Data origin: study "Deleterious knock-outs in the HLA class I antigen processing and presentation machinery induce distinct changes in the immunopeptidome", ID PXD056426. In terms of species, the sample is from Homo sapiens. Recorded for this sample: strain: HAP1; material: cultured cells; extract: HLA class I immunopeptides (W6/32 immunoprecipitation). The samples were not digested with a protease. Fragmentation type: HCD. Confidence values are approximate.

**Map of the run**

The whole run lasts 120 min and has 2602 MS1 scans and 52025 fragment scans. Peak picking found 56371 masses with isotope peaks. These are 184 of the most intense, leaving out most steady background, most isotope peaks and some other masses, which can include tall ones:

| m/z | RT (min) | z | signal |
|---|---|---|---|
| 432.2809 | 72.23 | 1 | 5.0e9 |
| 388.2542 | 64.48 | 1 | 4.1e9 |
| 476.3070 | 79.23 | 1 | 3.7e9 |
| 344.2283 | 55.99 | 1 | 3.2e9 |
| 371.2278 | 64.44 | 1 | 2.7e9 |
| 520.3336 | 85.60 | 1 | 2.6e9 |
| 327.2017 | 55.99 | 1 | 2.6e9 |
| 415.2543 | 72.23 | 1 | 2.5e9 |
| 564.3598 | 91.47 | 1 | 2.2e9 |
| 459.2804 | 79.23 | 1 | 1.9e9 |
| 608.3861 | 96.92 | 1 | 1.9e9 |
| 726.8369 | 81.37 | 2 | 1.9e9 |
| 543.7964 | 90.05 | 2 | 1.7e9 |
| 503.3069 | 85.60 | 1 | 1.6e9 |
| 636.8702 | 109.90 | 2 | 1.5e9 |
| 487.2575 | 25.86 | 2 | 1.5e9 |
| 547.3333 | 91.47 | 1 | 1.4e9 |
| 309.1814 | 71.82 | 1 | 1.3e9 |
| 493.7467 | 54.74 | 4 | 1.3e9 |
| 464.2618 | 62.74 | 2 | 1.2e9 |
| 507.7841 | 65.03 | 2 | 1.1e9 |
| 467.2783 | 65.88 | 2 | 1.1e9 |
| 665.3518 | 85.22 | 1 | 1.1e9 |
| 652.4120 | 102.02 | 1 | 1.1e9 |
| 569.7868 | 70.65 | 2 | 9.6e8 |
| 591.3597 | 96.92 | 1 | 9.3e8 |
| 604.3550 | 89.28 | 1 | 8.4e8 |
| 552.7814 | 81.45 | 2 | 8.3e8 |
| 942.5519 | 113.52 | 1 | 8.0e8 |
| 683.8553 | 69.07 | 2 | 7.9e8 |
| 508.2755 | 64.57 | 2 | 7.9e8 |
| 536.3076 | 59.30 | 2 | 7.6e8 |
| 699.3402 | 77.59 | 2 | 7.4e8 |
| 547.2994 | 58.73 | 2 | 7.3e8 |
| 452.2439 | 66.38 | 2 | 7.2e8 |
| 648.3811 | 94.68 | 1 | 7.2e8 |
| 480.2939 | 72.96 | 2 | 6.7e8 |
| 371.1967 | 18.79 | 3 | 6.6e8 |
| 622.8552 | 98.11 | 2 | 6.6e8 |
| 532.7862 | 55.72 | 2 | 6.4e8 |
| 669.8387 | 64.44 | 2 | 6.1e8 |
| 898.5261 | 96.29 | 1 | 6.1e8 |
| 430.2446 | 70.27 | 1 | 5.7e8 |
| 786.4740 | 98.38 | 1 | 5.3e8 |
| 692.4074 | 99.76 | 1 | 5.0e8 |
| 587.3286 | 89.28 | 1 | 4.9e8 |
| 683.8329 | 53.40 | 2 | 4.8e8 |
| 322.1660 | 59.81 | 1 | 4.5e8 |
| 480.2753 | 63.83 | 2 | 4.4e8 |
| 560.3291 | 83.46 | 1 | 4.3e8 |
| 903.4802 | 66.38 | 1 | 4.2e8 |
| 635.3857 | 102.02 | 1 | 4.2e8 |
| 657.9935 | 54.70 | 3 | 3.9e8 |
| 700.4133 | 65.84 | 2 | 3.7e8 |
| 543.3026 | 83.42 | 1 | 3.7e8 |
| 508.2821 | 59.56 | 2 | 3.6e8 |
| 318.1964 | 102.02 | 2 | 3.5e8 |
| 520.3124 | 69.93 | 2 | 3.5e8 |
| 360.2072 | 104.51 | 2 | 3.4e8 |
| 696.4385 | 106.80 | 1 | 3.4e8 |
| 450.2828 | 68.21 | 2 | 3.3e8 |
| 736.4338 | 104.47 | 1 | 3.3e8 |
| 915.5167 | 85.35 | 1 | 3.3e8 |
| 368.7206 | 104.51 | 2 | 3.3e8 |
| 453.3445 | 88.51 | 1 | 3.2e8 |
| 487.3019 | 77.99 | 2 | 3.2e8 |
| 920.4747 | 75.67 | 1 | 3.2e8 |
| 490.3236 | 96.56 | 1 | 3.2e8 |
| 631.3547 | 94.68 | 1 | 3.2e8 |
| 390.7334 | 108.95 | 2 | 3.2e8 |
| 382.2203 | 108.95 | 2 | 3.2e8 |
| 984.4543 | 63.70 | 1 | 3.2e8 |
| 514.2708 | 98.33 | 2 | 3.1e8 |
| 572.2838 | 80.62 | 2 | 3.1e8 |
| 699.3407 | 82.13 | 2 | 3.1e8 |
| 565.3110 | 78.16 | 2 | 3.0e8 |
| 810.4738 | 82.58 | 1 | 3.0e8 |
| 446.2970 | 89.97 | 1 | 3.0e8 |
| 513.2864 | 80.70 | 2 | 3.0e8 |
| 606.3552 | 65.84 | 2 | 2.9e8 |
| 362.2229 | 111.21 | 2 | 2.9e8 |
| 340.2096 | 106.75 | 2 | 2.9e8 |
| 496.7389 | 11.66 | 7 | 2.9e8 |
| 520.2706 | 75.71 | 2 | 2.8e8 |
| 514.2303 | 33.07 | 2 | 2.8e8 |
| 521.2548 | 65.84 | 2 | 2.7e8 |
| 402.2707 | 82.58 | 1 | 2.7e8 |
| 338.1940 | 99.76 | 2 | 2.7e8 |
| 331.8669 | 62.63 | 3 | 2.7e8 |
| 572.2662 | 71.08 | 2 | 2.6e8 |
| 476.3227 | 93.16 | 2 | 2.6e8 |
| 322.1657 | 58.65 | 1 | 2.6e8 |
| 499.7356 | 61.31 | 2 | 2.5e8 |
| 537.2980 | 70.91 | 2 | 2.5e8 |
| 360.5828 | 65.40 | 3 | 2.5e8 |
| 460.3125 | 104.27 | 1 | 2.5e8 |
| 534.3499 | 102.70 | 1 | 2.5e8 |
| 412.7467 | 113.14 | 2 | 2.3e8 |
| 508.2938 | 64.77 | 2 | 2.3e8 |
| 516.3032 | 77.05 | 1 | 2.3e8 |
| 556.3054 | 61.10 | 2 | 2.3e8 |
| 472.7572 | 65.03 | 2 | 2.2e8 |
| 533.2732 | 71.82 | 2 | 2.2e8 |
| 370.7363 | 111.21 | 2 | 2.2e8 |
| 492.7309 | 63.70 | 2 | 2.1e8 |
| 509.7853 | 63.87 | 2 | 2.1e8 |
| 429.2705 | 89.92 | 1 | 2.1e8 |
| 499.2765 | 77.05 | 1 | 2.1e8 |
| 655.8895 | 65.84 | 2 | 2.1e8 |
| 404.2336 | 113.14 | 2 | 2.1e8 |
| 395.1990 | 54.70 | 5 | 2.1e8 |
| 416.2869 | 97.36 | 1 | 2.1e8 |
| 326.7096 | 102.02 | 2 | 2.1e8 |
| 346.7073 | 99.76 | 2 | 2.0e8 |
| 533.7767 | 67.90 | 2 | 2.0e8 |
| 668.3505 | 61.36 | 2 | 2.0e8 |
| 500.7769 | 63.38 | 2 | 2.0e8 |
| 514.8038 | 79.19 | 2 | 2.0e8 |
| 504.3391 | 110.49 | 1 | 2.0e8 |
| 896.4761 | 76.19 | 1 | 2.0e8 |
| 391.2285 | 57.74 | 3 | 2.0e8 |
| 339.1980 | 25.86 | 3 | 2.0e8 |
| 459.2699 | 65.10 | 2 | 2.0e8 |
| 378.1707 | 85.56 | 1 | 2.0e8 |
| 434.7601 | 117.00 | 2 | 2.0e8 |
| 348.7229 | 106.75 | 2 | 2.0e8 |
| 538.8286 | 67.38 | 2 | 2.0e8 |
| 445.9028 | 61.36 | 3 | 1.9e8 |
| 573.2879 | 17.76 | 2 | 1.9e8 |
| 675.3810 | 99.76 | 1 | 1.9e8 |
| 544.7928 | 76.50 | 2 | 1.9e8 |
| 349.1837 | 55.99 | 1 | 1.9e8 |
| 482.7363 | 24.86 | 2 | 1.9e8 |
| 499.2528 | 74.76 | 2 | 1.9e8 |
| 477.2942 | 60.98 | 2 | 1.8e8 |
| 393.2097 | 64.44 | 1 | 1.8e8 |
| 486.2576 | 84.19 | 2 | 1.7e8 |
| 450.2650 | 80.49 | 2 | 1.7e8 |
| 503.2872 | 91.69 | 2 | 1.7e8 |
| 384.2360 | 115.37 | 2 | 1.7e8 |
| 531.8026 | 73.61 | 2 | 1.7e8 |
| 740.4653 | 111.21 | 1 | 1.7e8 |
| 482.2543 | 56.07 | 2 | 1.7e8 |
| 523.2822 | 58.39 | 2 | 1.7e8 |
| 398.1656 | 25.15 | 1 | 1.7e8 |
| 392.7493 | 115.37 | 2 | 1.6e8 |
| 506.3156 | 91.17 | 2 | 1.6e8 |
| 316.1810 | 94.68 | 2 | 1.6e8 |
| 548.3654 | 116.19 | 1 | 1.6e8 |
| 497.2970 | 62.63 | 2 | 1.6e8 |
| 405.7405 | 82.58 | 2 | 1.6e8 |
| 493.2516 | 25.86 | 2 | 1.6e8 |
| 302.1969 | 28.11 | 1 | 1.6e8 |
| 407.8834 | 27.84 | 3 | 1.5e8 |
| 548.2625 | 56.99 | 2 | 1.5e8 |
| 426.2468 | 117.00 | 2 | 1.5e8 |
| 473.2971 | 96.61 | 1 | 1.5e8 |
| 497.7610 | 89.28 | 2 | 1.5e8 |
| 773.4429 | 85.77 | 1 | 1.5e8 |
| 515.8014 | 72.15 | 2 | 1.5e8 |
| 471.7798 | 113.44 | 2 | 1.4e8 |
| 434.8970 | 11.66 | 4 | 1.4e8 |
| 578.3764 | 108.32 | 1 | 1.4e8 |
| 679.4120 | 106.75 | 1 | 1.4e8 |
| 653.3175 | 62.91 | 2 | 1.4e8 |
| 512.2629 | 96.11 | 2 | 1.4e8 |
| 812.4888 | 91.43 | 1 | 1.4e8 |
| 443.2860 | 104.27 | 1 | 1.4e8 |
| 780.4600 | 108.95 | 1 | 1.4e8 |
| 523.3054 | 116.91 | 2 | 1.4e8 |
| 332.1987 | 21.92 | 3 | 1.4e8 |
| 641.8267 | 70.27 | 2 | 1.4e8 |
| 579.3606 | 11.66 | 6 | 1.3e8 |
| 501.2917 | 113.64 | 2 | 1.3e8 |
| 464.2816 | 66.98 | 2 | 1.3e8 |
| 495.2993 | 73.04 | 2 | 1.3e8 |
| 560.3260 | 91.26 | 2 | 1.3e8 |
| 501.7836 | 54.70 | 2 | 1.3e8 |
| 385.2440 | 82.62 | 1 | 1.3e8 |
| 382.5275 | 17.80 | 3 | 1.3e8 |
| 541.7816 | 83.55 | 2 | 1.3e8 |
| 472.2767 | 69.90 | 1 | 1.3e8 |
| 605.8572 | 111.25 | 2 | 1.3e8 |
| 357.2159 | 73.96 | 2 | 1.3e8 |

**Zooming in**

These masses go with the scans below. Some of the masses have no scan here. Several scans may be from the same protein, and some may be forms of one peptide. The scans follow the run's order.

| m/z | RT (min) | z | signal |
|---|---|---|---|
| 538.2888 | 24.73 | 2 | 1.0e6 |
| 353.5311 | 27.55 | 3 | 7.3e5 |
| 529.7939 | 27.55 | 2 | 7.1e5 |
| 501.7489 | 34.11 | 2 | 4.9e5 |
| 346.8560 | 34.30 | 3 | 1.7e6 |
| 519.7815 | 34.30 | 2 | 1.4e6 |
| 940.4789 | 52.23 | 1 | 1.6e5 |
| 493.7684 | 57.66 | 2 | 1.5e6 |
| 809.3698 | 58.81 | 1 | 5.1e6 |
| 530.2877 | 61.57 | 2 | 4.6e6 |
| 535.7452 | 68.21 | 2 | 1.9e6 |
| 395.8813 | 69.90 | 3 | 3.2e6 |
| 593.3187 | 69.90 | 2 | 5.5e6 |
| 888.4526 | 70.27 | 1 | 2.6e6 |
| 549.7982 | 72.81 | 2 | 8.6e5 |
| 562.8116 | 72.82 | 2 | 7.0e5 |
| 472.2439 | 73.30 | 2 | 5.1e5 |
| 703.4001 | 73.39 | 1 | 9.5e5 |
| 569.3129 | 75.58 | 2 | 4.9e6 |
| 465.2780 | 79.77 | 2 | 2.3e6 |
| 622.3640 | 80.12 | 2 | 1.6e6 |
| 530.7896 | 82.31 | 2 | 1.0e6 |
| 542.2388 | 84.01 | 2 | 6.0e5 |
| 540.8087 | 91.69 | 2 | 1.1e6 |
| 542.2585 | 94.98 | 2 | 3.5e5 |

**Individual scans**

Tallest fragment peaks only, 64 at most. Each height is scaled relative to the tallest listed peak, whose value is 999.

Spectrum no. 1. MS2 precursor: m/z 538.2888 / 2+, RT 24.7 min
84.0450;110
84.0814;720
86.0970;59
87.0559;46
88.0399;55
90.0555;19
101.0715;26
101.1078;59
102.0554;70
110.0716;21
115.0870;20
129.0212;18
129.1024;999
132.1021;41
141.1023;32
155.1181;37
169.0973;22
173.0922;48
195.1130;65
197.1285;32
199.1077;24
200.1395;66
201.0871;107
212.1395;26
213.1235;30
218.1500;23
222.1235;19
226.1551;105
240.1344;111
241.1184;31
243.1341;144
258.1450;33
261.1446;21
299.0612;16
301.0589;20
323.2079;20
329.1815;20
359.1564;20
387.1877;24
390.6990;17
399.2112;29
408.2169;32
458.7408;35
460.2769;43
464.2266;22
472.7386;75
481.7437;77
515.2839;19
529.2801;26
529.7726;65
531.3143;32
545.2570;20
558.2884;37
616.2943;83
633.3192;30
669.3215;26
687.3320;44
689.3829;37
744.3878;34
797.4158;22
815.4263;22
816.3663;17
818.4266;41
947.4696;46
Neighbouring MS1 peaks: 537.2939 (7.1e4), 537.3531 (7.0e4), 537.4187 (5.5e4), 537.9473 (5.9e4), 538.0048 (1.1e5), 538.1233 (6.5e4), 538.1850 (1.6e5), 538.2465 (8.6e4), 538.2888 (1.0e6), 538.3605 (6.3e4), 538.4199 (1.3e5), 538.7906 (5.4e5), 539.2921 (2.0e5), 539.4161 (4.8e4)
First choice: KEESAAKAEL, 0.99
Ions assigned:
- 84.05: imm E-H2O
- 84.08: imm K-NH3
- 86.10: imm L/I
- 101.11: a1
- 102.06: imm E
- 132.10: y1
- 240.13: b2-H2O
- 241.12: b2-NH3
- 243.13: y2-H2O
- 258.15: b2
- 261.14: y2
- 329.18: internal-KAE
- 359.16: internal-ESAA
- 387.19: b3
- 399.21: b8-H2O++
- 408.22: b8++
- 460.28: y4
- 464.23: b9-NH3++
- 472.74: b9++
- 529.28: precursor-H2O++
- 529.77: precursor-NH3++
- 531.31: y5
- 545.26: b5
- 616.29: b6
- 689.38: y7
- 744.39: b7
- 797.42: b8-H2O
- 815.43: b8
- 818.43: y8
- 947.47: y9

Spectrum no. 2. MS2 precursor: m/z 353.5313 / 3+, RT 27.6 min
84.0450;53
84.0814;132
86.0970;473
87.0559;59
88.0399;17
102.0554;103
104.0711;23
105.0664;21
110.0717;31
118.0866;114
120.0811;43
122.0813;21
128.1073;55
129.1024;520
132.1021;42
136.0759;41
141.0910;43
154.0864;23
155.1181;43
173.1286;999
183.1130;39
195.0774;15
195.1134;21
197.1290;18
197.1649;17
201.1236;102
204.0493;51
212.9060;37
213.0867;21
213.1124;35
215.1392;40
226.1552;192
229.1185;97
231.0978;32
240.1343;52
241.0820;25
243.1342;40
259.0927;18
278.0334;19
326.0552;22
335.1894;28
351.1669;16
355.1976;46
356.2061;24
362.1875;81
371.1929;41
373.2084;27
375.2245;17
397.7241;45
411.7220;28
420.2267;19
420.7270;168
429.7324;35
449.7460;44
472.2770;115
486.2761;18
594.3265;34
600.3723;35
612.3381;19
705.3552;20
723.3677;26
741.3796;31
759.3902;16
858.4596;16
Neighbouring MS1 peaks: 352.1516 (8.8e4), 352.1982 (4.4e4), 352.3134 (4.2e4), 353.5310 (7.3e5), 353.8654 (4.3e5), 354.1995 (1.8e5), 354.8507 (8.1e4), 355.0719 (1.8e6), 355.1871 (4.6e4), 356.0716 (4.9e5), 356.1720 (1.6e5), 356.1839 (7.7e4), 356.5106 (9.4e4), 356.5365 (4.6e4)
First choice: SIEEKPKEV, 0.99
Ions assigned:
- 84.05: imm E-H2O
- 84.08: imm K-NH3
- 86.10: imm L/I
- 102.06: imm E
- 118.09: y1
- 173.13: a2
- 183.11: b2-H2O
- 201.12: b2
- 215.14: internal-IE-CO
- 226.16: internal-KP
- 229.12: y2-H2O
- 231.10: internal-EE-CO
- 241.08: internal-EE-H2O
- 243.13: internal-IE
- 259.09: internal-EE
- 355.20: internal-EKP
- 356.21: y6-H2O++
- 375.22: y3
- 397.72: b7-H2O++
- 420.73: y7-H2O++
- 429.73: y7++
- 472.28: y4
- 486.28: y8++
- 600.37: y5
- 858.46: y7

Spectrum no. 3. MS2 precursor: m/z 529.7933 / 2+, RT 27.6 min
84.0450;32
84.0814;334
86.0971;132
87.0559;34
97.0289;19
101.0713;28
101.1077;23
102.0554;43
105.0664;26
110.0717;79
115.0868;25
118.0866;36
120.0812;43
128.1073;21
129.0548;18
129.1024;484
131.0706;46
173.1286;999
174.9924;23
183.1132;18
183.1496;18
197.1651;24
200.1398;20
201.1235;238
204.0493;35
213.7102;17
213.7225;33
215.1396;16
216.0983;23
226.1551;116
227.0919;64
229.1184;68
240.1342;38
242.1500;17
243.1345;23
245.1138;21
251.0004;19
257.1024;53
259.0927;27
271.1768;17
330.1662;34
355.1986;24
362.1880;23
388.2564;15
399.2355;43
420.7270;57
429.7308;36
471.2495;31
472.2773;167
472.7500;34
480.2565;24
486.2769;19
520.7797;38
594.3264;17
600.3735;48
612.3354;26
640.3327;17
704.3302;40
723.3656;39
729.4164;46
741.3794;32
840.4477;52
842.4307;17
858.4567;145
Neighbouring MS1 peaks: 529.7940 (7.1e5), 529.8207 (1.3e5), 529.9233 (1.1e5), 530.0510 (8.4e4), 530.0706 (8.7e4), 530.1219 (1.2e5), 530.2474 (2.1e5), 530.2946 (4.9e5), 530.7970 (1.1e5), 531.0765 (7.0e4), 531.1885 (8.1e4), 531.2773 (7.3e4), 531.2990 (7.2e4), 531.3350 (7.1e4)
Same neutral mass as scan 2, in a different charge state and at about the same time. Shared peaks include scan 2's b2, y1, y4, y5, y7, y7++ and y8++.
First choice: SIEEKPKEV, 0.99
Ions assigned:
- 84.05: imm E-H2O
- 84.08: imm K-NH3
- 86.10: imm L/I
- 101.11: imm K
- 102.06: imm E
- 118.09: y1
- 173.13: a2
- 183.11: b2-H2O
- 201.12: b2
- 215.14: internal-IE-CO
- 226.16: internal-KP
- 229.12: y2-H2O
- 243.13: internal-IE
- 259.09: internal-EE
- 330.17: b3
- 355.20: internal-EKP
- 420.73: y7-H2O++
- 429.73: y7++
- 471.25: b8++
- 472.28: y4
- 486.28: y8++
- 520.78: precursor-H2O++
- 600.37: y5
- 729.42: y6
- 840.45: y7-H2O
- 858.46: y7

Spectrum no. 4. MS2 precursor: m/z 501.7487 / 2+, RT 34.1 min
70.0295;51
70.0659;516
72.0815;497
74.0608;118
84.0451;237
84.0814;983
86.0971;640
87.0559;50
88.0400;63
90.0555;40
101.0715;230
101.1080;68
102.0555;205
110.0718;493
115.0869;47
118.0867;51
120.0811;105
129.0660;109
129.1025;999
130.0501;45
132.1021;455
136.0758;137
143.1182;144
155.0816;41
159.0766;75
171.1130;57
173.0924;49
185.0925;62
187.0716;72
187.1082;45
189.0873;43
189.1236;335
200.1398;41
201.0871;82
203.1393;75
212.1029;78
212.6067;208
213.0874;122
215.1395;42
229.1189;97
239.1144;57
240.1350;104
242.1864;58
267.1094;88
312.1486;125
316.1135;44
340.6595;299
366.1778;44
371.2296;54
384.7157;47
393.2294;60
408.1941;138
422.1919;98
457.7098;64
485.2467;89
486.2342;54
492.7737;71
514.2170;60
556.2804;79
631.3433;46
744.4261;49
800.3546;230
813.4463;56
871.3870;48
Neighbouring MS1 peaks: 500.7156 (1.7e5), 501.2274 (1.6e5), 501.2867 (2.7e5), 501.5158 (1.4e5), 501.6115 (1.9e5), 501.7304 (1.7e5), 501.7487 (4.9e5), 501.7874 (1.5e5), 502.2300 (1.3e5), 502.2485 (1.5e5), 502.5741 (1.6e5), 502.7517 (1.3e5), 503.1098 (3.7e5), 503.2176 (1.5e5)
First choice: TVHFAEDAL, 0.45; alternatively another sequence or form, 0.55
Ions assigned:
- 72.08: imm V
- 74.06: a1
- 84.05: imm E-H2O
- 86.10: imm L/I
- 88.04: imm D
- 102.06: imm E
- 110.07: imm H
- 120.08: imm F
- 132.10: y1
- 203.14: y2
- 316.11: internal-AED
- 485.25: b4
- 556.28: b5
- 800.35: b7
- 871.39: b8

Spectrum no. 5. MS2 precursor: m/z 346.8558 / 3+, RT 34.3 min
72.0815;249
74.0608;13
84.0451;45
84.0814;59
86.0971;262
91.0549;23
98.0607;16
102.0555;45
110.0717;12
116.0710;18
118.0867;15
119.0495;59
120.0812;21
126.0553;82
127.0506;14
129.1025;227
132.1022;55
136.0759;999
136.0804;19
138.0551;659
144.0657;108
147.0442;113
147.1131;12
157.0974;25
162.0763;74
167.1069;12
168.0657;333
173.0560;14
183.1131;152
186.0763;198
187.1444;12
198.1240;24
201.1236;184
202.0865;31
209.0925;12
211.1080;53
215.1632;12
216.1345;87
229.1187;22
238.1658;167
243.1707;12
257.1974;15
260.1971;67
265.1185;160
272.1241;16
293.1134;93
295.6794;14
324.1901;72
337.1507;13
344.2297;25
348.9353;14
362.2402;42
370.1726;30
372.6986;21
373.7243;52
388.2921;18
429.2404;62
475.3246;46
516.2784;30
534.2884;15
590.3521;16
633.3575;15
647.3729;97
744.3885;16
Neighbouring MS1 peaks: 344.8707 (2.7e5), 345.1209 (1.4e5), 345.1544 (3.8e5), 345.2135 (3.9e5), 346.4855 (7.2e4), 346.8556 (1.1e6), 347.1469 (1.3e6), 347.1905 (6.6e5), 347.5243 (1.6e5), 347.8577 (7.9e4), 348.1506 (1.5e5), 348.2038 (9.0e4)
First choice: YEVGDSKKL, 0.99
Ions assigned:
- 72.08: imm V
- 84.05: imm E-H2O
- 84.08: imm K-NH3
- 86.10: imm L/I
- 102.06: imm E
- 129.10: internal-VG-CO
- 132.10: y1
- 136.08: imm Y
- 157.10: internal-VG
- 173.06: internal-GD
- 198.12: internal-SK-H2O
- 201.12: internal-EV-CO
- 211.11: internal-EV-H2O
- 216.13: internal-SK
- 229.12: internal-EV
- 238.17: y4++
- 243.17: y2-NH3
- 257.20: internal-KK
- 260.20: y2
- 265.12: a2
- 272.12: internal-VGD
- 293.11: b2
- 295.68: y5++
- 324.19: y6++
- 344.23: internal-SKK
- 373.72: y7++
- 388.29: y3
- 429.24: y8-H2O++
- 475.32: y4
- 590.35: y5
- 647.37: y6

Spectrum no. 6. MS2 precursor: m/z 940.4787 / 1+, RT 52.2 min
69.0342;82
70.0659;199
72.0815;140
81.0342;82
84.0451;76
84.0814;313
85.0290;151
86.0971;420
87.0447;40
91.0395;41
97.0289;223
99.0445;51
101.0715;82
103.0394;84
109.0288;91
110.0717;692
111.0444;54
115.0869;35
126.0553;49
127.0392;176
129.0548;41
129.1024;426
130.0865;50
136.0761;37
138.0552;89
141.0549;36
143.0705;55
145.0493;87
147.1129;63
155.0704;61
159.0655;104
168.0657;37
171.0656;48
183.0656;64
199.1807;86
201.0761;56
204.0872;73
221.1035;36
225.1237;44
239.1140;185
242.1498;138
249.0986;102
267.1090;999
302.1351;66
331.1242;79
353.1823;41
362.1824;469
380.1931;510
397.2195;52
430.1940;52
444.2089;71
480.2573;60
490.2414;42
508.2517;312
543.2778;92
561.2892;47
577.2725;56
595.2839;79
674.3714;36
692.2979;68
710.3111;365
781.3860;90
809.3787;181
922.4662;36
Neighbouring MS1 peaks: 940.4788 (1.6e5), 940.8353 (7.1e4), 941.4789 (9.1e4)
First choice: HEIQSDVL, 0.99
Ions assigned:
- 72.08: imm V
- 84.05: imm E-H2O
- 86.10: imm L/I
- 101.07: imm Q
- 110.07: imm H
- 239.11: a2
- 242.15: internal-IQ
- 267.11: b2
- 302.14: internal-SDV
- 331.12: internal-QSD
- 380.19: b3
- 430.19: internal-QSDV
- 444.21: internal-IQSD
- 480.26: a4
- 490.24: b4-H2O
- 508.25: b4
- 543.28: y5-H2O
- 561.29: y5
- 577.27: b5-H2O
- 595.28: b5
- 674.37: y6
- 692.30: b6-H2O
- 710.31: b6
- 781.39: a7
- 809.38: b7
- 922.47: precursor-H2O

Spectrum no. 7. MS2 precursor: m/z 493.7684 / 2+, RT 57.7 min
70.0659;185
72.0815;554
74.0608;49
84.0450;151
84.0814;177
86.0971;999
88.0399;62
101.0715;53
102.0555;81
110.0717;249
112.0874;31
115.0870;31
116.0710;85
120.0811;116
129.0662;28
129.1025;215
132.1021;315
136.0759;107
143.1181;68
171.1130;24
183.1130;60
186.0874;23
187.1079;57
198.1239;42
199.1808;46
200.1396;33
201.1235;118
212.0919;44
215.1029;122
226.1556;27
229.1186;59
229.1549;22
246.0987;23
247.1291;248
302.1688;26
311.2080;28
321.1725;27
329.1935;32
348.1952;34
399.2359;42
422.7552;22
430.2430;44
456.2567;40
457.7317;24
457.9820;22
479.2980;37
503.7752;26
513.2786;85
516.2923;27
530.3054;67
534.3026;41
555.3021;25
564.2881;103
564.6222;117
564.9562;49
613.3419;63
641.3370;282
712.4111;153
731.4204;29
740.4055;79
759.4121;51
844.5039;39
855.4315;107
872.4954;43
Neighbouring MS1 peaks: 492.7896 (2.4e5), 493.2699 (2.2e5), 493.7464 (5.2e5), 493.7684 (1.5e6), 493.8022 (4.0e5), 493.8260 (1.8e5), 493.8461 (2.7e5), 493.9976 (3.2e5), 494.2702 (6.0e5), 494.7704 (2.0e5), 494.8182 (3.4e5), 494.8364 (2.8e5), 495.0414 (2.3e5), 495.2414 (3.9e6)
First choice: RELGGQVDL, 0.99
Ions assigned:
- 72.08: imm V
- 84.05: imm E-H2O
- 86.10: imm L/I
- 88.04: imm D
- 101.07: imm Q
- 102.06: imm E
- 112.09: imm R-NH3
- 132.10: y1
- 143.12: internal-LG-CO
- 171.11: internal-LG
- 186.09: internal-GQ
- 187.11: internal-VD-CO
- 215.10: internal-VD
- 229.12: y2-H2O
- 247.13: y2
- 321.17: b6++
- 399.24: b3
- 456.26: b4
- 513.28: b5
- 613.34: a6
- 641.34: b6
- 712.41: a7
- 740.41: b7
- 855.43: b8

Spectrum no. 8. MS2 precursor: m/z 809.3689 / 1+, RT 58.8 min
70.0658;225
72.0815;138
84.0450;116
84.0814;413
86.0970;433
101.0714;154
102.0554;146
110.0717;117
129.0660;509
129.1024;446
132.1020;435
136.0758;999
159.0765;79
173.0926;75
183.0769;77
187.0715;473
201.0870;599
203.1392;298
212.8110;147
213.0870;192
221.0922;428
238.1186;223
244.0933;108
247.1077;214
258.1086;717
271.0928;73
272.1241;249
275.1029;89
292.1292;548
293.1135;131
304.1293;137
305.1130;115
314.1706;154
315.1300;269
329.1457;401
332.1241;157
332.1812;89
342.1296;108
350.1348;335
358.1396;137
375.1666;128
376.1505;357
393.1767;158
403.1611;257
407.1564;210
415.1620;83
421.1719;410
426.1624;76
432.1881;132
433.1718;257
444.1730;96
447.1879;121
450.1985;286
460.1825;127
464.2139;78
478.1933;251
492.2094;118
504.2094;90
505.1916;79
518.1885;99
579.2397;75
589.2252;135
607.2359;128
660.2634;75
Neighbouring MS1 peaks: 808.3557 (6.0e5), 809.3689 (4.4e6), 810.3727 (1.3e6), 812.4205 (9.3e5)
First choice: GEYGAEAL, 0.99
Ions assigned:
- 84.05: imm E-H2O
- 86.10: imm L/I
- 102.06: imm E
- 132.10: y1
- 136.08: imm Y
- 159.08: a2
- 187.07: b2
- 203.14: y2
- 258.11: internal-GAE
- 272.12: internal-AEA
- 292.13: internal-YGA
- 314.17: y3-H2O
- 329.15: internal-GAEA
- 332.18: y3
- 350.13: b3
- 407.16: b4
- 421.17: internal-EYGA
- 450.20: a5
- 460.18: b5-H2O
- 478.19: b5
- 579.24: a6
- 589.23: b6-H2O
- 607.24: b6
- 660.26: b7-H2O

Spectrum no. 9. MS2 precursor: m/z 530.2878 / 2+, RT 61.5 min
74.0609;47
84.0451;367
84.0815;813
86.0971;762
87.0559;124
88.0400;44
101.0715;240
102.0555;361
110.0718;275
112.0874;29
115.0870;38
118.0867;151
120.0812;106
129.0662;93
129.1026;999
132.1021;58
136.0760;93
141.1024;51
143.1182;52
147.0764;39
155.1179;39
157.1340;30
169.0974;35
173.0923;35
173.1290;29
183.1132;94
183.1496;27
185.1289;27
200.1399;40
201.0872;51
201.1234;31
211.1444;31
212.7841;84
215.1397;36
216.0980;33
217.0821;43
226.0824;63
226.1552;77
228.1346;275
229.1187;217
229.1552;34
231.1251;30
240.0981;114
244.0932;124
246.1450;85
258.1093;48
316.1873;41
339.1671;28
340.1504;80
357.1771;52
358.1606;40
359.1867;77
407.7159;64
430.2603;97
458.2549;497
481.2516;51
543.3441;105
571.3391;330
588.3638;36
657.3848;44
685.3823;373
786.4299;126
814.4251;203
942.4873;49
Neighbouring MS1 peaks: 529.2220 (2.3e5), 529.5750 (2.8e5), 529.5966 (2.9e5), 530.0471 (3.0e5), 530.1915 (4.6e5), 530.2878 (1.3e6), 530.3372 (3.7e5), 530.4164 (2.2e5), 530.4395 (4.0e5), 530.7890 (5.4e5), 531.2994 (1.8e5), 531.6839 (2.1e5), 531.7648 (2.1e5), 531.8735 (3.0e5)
First choice: RMAVLNEQV, 0.99
Ions assigned:
- 84.05: imm E-H2O
- 86.10: imm L/I
- 87.06: imm N
- 101.07: imm Q
- 102.06: imm E
- 112.09: imm R-NH3
- 118.09: y1
- 228.13: y2-H2O
- 229.12: y2-NH3
- 246.15: y2
- 357.18: y3-H2O
- 358.16: y3-NH3
- 359.19: b3
- 407.72: b7++
- 430.26: a4
- 458.25: b4
- 543.34: a5
- 571.34: b5
- 657.38: a6
- 685.38: b6
- 786.43: a7
- 814.43: b7
- 942.49: b8

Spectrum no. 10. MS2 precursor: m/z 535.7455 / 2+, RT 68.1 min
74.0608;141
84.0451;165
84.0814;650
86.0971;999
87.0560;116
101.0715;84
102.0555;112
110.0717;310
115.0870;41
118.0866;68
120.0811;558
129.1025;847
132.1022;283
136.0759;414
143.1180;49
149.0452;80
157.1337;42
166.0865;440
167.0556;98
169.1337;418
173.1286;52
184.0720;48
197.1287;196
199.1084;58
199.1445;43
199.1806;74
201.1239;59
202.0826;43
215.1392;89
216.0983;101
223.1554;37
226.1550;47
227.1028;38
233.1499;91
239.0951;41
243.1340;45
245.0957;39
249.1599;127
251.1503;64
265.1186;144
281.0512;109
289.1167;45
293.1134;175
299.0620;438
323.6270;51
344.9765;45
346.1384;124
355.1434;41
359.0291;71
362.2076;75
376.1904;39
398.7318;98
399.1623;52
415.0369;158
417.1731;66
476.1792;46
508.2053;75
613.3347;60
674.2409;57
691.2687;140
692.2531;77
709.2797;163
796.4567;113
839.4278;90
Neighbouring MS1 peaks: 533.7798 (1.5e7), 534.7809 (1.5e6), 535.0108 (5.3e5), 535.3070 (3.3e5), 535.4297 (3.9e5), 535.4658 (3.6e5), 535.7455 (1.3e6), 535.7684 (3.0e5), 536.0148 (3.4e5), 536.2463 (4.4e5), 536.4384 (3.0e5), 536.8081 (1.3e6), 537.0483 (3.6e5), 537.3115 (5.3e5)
First choice: YESQSNPVF, 0.98
Ions assigned:
- 84.05: imm E-H2O
- 87.06: imm N
- 101.07: imm Q
- 102.06: imm E
- 120.08: imm F
- 136.08: imm Y
- 166.09: y1
- 265.12: a2
- 293.11: b2
- 362.21: y3
- 417.17: internal-SQSN
- 508.21: b4
- 691.27: b6-H2O
- 692.25: b6-NH3
- 709.28: b6

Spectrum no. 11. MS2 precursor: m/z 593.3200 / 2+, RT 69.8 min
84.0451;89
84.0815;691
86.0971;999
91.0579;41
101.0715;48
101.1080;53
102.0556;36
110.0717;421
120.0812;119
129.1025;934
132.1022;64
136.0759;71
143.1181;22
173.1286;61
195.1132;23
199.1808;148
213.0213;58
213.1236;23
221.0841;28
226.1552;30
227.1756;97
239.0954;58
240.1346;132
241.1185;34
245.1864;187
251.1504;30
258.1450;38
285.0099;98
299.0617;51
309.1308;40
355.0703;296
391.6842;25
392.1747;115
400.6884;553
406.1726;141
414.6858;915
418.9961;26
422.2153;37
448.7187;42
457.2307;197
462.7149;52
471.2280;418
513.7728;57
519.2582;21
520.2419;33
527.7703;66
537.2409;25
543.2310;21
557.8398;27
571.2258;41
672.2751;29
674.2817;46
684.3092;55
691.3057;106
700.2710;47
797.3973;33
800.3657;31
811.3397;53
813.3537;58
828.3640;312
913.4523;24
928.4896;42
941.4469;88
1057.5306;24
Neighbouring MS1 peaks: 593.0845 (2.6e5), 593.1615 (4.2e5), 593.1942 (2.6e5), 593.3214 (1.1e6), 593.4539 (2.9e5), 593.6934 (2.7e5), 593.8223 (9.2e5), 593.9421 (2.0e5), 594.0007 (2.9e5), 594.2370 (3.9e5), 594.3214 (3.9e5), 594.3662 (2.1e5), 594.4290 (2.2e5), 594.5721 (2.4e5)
First choice: KEFDNGHLLL, 0.99
Ions assigned:
- 84.05: imm E-H2O
- 84.08: imm K-NH3
- 86.10: imm L/I
- 101.11: a1
- 102.06: imm E
- 110.07: imm H
- 120.08: imm F
- 132.10: y1
- 227.18: y2-H2O
- 240.13: b2-H2O
- 241.12: b2-NH3
- 245.19: y2
- 251.15: internal-HL
- 258.15: b2
- 309.13: b5-NH3++
- 406.17: b7-NH3++
- 414.69: b7++
- 422.22: internal-NGHL
- 462.71: b8-NH3++
- 471.23: b8++
- 519.26: b9-NH3++
- 520.24: b4
- 527.77: b9++
- 674.28: b6-NH3
- 691.31: b6
- 800.37: a7
- 811.34: b7-NH3
- 828.36: b7
- 913.45: a8
- 928.49: y8
- 941.45: b8
- 1057.53: y9

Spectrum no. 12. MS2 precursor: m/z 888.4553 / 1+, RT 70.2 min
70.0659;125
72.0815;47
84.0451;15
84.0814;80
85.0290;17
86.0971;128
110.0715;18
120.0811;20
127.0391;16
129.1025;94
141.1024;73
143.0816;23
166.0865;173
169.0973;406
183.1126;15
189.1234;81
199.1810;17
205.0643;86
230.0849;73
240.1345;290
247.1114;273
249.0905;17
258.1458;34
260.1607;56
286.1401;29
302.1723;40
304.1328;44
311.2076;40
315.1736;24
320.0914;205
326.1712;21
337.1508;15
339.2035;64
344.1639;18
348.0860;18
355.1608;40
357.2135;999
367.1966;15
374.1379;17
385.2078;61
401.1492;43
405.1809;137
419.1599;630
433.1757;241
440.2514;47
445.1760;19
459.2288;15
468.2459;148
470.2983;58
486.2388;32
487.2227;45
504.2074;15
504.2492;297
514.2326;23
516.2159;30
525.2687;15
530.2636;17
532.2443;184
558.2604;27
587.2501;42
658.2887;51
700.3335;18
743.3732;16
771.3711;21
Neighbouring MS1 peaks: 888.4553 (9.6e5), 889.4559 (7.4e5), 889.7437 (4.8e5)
First choice: VM(ox)GDIPAAV, 0.99
Ions assigned:
- 70.07: imm P
- 72.08: imm V
- 86.10: imm L/I
- 141.10: internal-PA-CO
- 143.08: internal-AA
- 169.10: internal-PA
- 183.11: b2-CH4SO
- 189.12: y2
- 205.06: internal-M(ox)G
- 240.13: b3-CH4SO
- 247.11: b2
- 260.16: y3
- 286.14: internal-GDI
- 304.13: b3
- 320.09: internal-M(ox)GD
- 326.17: internal-DIP
- 339.20: y4-H2O
- 355.16: b4-CH4SO
- 357.21: y4
- 401.15: b4-H2O
- 419.16: b4
- 433.18: internal-M(ox)GDI
- 468.25: b5-CH4SO
- 470.30: y5
- 504.25: a5
- 514.23: b5-H2O
- 532.24: b5
- 700.33: b7
- 743.37: a8
- 771.37: b8

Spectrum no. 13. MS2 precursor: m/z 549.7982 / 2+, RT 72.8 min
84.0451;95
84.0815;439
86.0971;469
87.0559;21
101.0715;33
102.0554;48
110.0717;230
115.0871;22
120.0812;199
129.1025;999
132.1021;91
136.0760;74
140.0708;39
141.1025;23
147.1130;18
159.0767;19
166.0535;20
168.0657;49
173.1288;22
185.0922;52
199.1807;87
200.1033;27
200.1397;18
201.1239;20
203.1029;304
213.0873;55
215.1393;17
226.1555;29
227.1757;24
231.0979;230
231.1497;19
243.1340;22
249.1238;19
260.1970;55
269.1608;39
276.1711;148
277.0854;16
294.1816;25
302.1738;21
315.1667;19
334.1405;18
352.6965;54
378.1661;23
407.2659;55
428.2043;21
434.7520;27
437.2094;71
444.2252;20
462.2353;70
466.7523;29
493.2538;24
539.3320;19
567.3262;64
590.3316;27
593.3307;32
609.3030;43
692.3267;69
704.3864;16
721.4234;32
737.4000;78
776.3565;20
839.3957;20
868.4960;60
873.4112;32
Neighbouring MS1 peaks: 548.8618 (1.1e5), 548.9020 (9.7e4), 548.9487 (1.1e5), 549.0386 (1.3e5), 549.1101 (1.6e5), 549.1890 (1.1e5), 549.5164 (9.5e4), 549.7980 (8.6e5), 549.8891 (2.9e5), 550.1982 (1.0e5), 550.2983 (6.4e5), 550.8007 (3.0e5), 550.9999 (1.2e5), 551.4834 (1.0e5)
First choice: TEFKADFKL, 0.99
Ions assigned:
- 84.05: imm E-H2O
- 84.08: imm K-NH3
- 86.10: imm L/I
- 102.06: imm E
- 120.08: imm F
- 132.10: y1
- 203.10: a2
- 213.09: b2-H2O
- 231.10: b2
- 260.20: y2
- 315.17: internal-KAD
- 334.14: internal-ADF
- 378.17: b3
- 407.27: y3
- 434.75: y7++
- 462.24: internal-FKAD
- 593.33: y5
- 692.33: b6
- 721.42: y6
- 839.40: b7
- 868.50: y7

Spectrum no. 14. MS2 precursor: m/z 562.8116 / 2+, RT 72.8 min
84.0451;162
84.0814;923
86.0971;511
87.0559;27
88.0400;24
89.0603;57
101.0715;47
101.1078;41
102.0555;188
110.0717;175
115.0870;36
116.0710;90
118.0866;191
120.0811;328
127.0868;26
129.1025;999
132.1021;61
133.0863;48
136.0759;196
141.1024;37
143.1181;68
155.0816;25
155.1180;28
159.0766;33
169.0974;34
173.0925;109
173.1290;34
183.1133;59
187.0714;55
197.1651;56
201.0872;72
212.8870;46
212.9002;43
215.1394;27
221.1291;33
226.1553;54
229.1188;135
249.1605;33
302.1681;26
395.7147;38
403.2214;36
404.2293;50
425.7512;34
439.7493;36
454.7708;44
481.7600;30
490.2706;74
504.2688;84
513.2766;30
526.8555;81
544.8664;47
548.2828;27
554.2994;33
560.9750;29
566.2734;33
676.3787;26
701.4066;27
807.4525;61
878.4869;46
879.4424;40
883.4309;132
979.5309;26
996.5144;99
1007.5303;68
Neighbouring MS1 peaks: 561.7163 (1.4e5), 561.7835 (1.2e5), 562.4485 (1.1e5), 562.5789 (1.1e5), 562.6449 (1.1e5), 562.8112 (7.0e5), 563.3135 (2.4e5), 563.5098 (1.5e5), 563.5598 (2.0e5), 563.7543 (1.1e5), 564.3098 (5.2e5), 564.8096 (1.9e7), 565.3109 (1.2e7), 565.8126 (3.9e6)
First choice: KLFRFDAEV, 0.98
Ions assigned:
- 84.05: imm E-H2O
- 84.08: imm K-NH3
- 86.10: imm L/I
- 88.04: imm D
- 101.11: a1
- 102.06: imm E
- 118.09: y1
- 120.08: imm F
- 229.12: y2-H2O
- 395.71: b6-NH3++
- 404.23: b6++
- 439.75: b7++
- 504.27: b8++
- 554.30: precursor-NH3++
- 566.27: internal-FRFD
- 807.45: b6
- 878.49: b7
- 883.43: y7
- 979.53: a8
- 996.51: y8
- 1007.53: b8

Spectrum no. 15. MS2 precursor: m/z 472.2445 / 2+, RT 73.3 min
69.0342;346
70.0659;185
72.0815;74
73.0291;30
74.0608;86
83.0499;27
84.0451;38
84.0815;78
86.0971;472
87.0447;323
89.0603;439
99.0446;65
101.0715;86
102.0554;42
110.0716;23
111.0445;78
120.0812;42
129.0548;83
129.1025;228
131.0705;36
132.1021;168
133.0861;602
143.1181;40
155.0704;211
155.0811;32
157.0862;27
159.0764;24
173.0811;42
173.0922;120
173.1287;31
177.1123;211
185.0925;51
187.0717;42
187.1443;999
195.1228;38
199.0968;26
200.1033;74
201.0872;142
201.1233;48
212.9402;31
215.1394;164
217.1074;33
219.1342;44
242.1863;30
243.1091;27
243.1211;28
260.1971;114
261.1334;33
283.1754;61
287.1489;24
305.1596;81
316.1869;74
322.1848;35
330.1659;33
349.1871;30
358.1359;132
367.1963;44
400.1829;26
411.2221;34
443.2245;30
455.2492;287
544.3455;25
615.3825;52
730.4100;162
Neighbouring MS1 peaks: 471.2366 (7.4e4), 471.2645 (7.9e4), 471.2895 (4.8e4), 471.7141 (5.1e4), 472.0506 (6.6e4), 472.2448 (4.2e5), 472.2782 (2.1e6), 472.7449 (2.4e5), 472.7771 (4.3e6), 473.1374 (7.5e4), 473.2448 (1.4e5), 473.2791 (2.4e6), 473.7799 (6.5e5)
First choice: AEAQLDPSL, 0.98
Ions assigned:
- 70.07: imm P
- 84.05: imm E-H2O
- 86.10: imm L/I
- 101.07: imm Q
- 102.06: imm E
- 132.10: y1
- 173.09: a2
- 201.09: b2
- 201.12: y2-H2O
- 219.13: y2
- 316.19: y3
- 400.18: b4
Probably co-isolated: TLDAGNIKL/2 at m/z 472.78, with b2 215.14, y2 260.20, b3 330.17, y5 544.35, y6 615.38, y7 730.41

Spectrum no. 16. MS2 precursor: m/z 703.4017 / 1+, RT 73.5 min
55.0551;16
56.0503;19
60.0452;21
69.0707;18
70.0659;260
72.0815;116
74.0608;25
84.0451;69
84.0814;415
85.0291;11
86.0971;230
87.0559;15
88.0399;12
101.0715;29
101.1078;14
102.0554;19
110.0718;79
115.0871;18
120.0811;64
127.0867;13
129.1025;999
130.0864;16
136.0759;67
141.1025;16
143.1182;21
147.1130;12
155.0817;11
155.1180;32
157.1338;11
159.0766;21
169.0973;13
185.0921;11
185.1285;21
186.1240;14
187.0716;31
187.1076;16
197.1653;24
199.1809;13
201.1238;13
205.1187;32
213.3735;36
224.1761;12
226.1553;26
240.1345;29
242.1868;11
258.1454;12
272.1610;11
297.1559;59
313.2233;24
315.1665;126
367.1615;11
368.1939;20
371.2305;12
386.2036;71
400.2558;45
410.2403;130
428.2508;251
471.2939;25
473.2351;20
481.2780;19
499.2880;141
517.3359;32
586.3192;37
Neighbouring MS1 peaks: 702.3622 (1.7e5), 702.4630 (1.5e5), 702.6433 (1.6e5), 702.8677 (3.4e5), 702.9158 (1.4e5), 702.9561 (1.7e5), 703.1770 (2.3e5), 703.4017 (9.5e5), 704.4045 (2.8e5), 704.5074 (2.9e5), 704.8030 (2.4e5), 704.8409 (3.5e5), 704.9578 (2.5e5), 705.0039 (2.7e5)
First choice: GEKIASV, 0.80; alternatively another sequence or form, 0.20
Ions assigned:
- 60.05: imm S
- 72.08: imm V
- 84.05: imm E-H2O
- 84.08: imm K-NH3
- 86.10: imm L/I
- 101.11: imm K
- 102.06: imm E
- 159.08: a2
- 187.07: b2
- 187.11: y2-H2O
- 205.12: y2
- 258.15: y3-H2O
- 272.16: internal-IAS
- 313.22: internal-KIA
- 315.17: b3
- 371.23: y4-H2O
- 400.26: a4
- 410.24: b4-H2O
- 428.25: b4
- 471.29: a5
- 481.28: b5-H2O
- 499.29: b5
- 517.34: y5
- 586.32: b6

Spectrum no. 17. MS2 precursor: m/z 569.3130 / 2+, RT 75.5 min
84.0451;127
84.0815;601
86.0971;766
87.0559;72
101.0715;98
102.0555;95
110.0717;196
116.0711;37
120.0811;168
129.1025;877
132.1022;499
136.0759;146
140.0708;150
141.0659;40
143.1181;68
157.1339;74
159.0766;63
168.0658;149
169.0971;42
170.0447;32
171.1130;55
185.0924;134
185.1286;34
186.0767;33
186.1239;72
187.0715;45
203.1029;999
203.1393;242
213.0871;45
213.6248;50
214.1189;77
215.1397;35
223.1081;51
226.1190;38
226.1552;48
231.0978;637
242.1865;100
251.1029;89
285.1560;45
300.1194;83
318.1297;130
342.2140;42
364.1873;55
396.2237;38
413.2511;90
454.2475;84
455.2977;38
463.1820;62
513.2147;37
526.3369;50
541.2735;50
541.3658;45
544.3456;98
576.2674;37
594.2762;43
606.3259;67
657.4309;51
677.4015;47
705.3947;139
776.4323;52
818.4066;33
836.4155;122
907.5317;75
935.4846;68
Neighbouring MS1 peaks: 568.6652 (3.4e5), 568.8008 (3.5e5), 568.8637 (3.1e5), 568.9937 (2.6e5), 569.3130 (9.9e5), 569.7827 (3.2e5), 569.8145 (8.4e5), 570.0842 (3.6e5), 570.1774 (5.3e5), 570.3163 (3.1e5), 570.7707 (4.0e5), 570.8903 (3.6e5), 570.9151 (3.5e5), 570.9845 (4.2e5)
First choice: TESYLKNVAL, 0.99
Ions assigned:
- 84.05: imm E-H2O
- 84.08: imm K-NH3
- 86.10: imm L/I
- 87.06: imm N
- 102.06: imm E
- 132.10: y1
- 136.08: imm Y
- 143.12: internal-VA-CO
- 171.11: internal-VA
- 185.13: y2-H2O
- 186.12: internal-NV-CO
- 203.10: a2
- 203.14: y2
- 213.09: b2-H2O
- 214.12: internal-NV
- 223.11: internal-SY-CO
- 231.10: b2
- 242.19: internal-LK
- 251.10: internal-SY
- 285.16: internal-NVA
- 300.12: b3-H2O
- 318.13: b3
- 342.21: internal-KNV
- 364.19: internal-SYL
- 413.25: internal-KNVA
- 455.30: internal-LKNV
- 463.18: b4-H2O
- 544.35: y5
- 576.27: b5-H2O
- 594.28: b5
- 657.43: y6
- 818.41: b7-H2O
- 836.42: b7
- 907.53: y8
- 935.48: b8

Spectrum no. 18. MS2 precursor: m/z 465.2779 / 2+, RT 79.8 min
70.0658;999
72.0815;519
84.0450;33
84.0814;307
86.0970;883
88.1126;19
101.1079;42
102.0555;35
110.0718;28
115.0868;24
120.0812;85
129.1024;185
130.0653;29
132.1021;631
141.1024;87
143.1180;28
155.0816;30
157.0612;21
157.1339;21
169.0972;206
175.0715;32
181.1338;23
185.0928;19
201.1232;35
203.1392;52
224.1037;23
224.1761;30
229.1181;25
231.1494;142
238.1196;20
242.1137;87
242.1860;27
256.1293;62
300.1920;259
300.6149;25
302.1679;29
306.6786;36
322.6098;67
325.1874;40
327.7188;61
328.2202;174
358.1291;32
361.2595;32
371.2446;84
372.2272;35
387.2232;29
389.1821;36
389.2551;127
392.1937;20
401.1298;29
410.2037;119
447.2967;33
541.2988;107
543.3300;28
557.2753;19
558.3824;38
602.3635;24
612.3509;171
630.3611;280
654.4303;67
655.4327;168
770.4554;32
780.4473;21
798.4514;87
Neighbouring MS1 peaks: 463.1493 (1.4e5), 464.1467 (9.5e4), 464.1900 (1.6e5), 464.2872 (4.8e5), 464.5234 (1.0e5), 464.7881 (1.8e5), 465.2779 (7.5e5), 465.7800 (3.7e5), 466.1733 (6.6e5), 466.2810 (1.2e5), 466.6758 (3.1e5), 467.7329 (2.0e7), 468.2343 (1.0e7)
First choice: KLFPGSPAI, 0.99
Ions assigned:
- 70.07: imm P
- 84.08: imm K-NH3
- 86.10: imm L/I
- 101.11: a1
- 120.08: imm F
- 132.10: y1
- 141.10: internal-PA-CO
- 155.08: internal-PG
- 169.10: internal-PA
- 185.09: internal-SP
- 203.14: y2
- 224.10: internal-PGS-H2O
- 224.18: b2-H2O
- 238.12: internal-SPA-H2O
- 242.11: internal-PGS
- 242.19: b2
- 256.13: internal-SPA
- 300.19: y3
- 306.68: b6-H2O++
- 361.26: a3
- 371.24: b3-H2O
- 372.23: b3-NH3
- 387.22: y4
- 389.18: internal-FPGS
- 389.26: b3
- 410.20: internal-PGSPA
- 541.30: y6
- 543.33: b5
- 602.36: a6
- 612.35: b6-H2O
- 630.36: b6
- 770.46: a8
- 780.45: b8-H2O
- 798.45: b8

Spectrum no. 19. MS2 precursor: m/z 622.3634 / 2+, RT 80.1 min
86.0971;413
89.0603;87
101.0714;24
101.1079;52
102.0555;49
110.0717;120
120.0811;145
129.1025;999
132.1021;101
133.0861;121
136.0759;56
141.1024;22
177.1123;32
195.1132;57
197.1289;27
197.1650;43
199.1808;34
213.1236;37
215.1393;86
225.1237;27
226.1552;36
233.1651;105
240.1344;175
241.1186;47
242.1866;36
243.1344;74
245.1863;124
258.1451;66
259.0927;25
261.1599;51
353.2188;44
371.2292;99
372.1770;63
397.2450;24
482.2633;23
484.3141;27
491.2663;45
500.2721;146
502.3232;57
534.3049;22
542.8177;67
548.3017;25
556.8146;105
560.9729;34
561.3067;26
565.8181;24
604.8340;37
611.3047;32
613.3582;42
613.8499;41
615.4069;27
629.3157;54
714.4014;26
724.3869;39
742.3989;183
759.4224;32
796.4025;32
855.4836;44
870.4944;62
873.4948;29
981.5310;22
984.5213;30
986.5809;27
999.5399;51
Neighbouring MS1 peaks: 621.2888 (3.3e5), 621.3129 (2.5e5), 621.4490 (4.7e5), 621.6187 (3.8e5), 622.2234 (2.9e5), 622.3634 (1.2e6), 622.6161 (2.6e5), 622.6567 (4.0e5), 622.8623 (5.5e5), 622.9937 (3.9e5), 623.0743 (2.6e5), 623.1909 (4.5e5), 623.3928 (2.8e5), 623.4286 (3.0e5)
First choice: KEIEELKELL, 0.99
Ions assigned:
- 86.10: imm L/I
- 101.11: a1
- 102.06: imm E
- 132.10: y1
- 215.14: internal-EI-CO
- 225.12: internal-EI-H2O
- 240.13: b2-H2O
- 241.12: b2-NH3
- 242.19: internal-LK
- 243.13: internal-EI
- 245.19: y2
- 258.15: b2
- 259.09: internal-EE
- 353.22: b3-H2O
- 371.23: b3
- 372.18: internal-EIE
- 482.26: b4-H2O
- 484.31: y4-H2O
- 491.27: b8-H2O++
- 500.27: b4
- 502.32: y4
- 548.30: b9-NH3++
- 556.81: b9++
- 611.30: b5-H2O
- 613.36: precursor-H2O++
- 613.85: precursor-NH3++
- 615.41: y5
- 629.32: b5
- 714.40: a6
- 724.39: b6-H2O
- 742.40: b6
- 855.48: y7-H2O
- 870.49: b7
- 873.49: y7
- 981.53: b8-H2O
- 986.58: y8
- 999.54: b8

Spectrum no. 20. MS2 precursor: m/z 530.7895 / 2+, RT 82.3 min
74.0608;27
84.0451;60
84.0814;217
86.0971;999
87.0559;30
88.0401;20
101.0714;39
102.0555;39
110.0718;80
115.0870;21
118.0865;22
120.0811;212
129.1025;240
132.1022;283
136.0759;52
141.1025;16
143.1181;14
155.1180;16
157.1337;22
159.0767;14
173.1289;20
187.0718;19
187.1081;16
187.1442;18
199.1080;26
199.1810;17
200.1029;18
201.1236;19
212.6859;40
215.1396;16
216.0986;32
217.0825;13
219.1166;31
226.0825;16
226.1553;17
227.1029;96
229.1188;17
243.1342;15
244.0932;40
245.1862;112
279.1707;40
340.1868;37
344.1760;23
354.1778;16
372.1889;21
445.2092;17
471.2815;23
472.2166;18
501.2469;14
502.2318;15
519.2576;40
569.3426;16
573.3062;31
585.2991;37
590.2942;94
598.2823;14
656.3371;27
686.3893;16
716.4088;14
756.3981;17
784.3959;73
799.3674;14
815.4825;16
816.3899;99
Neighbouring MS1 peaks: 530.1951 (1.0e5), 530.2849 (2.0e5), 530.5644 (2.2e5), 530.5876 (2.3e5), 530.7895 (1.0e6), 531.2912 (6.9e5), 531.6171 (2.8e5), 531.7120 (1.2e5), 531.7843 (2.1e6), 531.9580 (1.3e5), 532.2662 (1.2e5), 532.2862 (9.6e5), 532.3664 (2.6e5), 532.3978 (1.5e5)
First choice: NEKFAPELL, 0.99
Ions assigned:
- 84.05: imm E-H2O
- 84.08: imm K-NH3
- 86.10: imm L/I
- 87.06: a1
- 102.06: imm E
- 120.08: imm F
- 132.10: y1
- 199.11: internal-PE-CO
- 215.14: internal-EL-CO
- 216.10: a2
- 226.08: b2-H2O
- 227.10: internal-PE
- 243.13: internal-EL
- 244.09: b2
- 245.19: y2
- 340.19: internal-PEL
- 344.18: b6++
- 354.18: b3-H2O
- 372.19: b3
- 445.21: internal-FAPE
- 471.28: y4
- 501.25: b4-H2O
- 502.23: b4-NH3
- 519.26: b4
- 590.29: b5
- 799.37: b7-NH3
- 816.39: b7
Probably co-isolated: REGEIAQFL/2 at m/z 531.78, with y2 279.17, b4 472.22, b5 585.30, b6 656.34, b7 784.40

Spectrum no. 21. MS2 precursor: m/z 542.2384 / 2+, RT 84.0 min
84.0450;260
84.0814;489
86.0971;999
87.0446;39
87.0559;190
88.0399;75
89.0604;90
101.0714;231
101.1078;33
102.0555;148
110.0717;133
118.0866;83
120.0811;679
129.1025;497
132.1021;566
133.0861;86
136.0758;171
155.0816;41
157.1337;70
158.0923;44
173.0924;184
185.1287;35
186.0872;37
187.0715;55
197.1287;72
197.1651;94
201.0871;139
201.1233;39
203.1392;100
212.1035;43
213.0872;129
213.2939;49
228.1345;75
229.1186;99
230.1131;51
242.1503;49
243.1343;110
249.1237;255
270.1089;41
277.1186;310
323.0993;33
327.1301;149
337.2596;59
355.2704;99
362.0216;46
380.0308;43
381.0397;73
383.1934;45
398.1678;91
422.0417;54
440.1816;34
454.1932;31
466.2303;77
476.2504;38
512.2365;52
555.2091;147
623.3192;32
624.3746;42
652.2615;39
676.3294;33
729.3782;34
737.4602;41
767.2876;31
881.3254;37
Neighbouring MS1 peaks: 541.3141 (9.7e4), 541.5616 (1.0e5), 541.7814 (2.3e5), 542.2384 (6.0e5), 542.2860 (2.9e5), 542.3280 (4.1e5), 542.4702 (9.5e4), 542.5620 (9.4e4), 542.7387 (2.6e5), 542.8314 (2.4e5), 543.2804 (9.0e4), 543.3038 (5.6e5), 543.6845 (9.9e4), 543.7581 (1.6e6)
First choice: FEYDPDNAL, 0.99
Ions assigned:
- 84.05: imm E-H2O
- 86.10: imm L/I
- 87.06: imm N
- 88.04: imm D
- 102.06: imm E
- 120.08: imm F
- 132.10: y1
- 136.08: imm Y
- 158.09: internal-NA-CO
- 185.13: y2-H2O
- 186.09: internal-NA
- 203.14: y2
- 213.09: internal-DP
- 249.12: a2
- 277.12: b2
- 327.13: internal-PDN
- 398.17: internal-PDNA
- 440.18: b3
- 512.24: y5-NH3
- 555.21: b4
- 652.26: b5
- 767.29: b6
- 881.33: b7

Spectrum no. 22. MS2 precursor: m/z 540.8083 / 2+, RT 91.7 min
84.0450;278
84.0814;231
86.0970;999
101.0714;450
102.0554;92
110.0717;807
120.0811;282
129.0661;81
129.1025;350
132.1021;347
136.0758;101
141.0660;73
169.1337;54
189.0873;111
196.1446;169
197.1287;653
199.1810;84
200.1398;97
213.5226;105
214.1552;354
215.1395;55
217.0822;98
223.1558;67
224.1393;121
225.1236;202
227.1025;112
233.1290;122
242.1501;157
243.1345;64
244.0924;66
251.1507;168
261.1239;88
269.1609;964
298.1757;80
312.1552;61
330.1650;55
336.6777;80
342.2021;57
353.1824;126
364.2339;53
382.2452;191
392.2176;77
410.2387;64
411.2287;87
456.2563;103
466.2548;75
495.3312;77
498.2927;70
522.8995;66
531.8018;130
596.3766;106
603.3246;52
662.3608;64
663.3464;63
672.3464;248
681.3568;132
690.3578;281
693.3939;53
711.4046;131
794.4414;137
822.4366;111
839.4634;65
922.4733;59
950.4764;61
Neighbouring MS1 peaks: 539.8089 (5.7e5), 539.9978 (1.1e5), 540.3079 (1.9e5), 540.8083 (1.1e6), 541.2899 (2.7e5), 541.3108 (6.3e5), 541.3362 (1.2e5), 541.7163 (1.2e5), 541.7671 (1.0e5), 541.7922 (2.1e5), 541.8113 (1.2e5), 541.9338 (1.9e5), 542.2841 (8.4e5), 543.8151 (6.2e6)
First choice: QLQDTLIHL, 0.99
Ions assigned:
- 84.05: imm Q-NH3
- 86.10: imm L/I
- 101.07: a1
- 110.07: imm H
- 132.10: y1
- 189.09: internal-DT-CO
- 197.13: internal-TL-H2O
- 214.16: a2
- 215.14: internal-TL
- 217.08: internal-DT
- 224.14: b2-H2O
- 225.12: b2-NH3
- 242.15: b2
- 244.09: internal-QD
- 251.15: y2-H2O
- 269.16: y2
- 312.16: internal-DTL-H2O
- 330.17: internal-DTL
- 353.18: b3-NH3
- 364.23: y3-H2O
- 382.25: y3
- 411.23: y7-H2O++
- 466.25: b8-H2O++
- 495.33: y4
- 531.80: precursor-H2O++
- 596.38: y5
- 681.36: b6-H2O
- 693.39: y6-H2O
- 711.40: y6
- 794.44: b7-H2O
- 822.44: y7-NH3
- 839.46: y7

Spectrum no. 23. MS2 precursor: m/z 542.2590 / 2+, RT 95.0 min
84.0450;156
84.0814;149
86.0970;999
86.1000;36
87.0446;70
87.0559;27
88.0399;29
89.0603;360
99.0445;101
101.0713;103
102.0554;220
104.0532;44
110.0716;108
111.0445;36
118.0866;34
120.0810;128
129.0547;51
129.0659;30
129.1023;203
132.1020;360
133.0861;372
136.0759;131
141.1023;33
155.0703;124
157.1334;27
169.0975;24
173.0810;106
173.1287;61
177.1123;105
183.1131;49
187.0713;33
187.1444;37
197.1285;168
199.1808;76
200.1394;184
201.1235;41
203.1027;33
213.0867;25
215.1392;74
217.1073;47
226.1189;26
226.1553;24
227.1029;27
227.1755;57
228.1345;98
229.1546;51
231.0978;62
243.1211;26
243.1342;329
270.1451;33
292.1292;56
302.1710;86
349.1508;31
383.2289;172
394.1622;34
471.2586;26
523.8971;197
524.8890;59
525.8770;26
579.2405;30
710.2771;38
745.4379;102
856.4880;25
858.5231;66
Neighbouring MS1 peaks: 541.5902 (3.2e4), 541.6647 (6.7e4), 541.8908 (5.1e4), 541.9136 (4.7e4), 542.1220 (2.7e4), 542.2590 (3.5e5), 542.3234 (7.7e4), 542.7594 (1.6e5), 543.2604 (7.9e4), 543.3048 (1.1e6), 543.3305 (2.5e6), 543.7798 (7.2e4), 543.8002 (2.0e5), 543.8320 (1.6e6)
First choice: TEYQGMIEI, 0.98
Ions assigned:
- 84.05: imm E-H2O
- 86.10: imm L/I
- 101.07: imm Q
- 102.06: imm E
- 104.05: imm M
- 132.10: y1
- 136.08: imm Y
- 203.10: a2
- 213.09: b2-H2O
- 231.10: b2
- 243.13: y2-H2O
- 349.15: internal-YQG
- 394.16: b3
- 579.24: b5
- 710.28: b6

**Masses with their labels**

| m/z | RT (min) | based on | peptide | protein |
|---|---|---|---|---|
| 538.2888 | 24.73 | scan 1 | KEESAAKAEL | PCNT |
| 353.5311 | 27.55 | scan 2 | SIEEKPKEV | NASP |
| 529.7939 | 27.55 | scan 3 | SIEEKPKEV | NASP |
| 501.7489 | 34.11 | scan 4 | TVHFAEDAL (only a guess) | SCRIB, if the peptide is right |
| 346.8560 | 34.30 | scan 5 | YEVGDSKKL | CSDE1 |
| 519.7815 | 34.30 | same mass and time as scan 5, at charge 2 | YEVGDSKKL | CSDE1 |
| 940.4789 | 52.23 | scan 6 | HEIQSDVL | POLR2C |
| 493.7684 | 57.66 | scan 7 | RELGGQVDL | RNF215 |
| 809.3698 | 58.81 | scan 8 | GEYGAEAL | HBA1 (or a close relative) |
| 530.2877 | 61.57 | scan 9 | RMAVLNEQV | NASP |
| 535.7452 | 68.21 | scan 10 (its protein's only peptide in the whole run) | YESQSNPVF | CLCC1 (rests on one peptide) |
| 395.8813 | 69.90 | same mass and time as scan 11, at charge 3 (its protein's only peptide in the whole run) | KEFDNGHLLL | ZNF451 (rests on one peptide) |
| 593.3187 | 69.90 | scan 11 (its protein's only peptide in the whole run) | KEFDNGHLLL | ZNF451 (rests on one peptide) |
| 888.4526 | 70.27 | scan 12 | VM(ox)GDIPAAV | NASP |
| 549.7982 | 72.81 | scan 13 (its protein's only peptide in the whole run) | TEFKADFKL | BRD9 (rests on one peptide) |
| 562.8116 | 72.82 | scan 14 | KLFRFDAEV | RGPD5 (or a close relative) |
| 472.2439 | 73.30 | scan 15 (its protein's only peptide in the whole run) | AEAQLDPSL | ZNF584 (rests on one peptide) |
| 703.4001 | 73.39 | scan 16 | GEKIASV (uncertain) | - |
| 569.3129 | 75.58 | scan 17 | TESYLKNVAL | GINS4 |
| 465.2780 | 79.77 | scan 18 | KLFPGSPAI | RGPD5 (or a close relative) |
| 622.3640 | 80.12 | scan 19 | KEIEELKELL | NASP |
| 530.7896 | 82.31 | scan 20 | NEKFAPELL | GINS4 |
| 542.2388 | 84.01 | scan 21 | FEYDPDNAL | POLR2C |
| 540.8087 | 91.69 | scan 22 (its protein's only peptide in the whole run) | QLQDTLIHL | DCP1A (rests on one peptide) |
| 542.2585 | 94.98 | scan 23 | TEYQGMIEI | CSDE1 |

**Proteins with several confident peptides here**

- Scans 2, 3, 9, 12 and 19: 4 peptides of Nuclear autoantigenic sperm protein (NASP, P49321). These scans cover residues 55-63, 269-277, 617-625 and 637-646 of its 788 residues.
- Scans 5 and 23: 2 peptides of Cold shock domain-containing protein E1 (CSDE1, O75534). These scans cover residues 613-621 and 690-698 of its 798 residues.
- Scans 6 and 21: 2 peptides of DNA-directed RNA polymerase II subunit RPB3 (POLR2C, P19387). These scans cover residues 184-192 and 265-272 of its 275 residues.
- Scans 14 and 18: 2 peptides of RANBP2-like and GRIP domain-containing protein 5/6 (RGPD5, Q99666). These scans cover residues 123-131 and 1065-1073 of its 1765 residues. Each could also come from a close relative.
- Scans 17 and 20: 2 peptides of DNA replication complex GINS protein SLD5 (GINS4, Q9BRT9). These scans cover residues 36-44 and 137-146 of its 223 residues.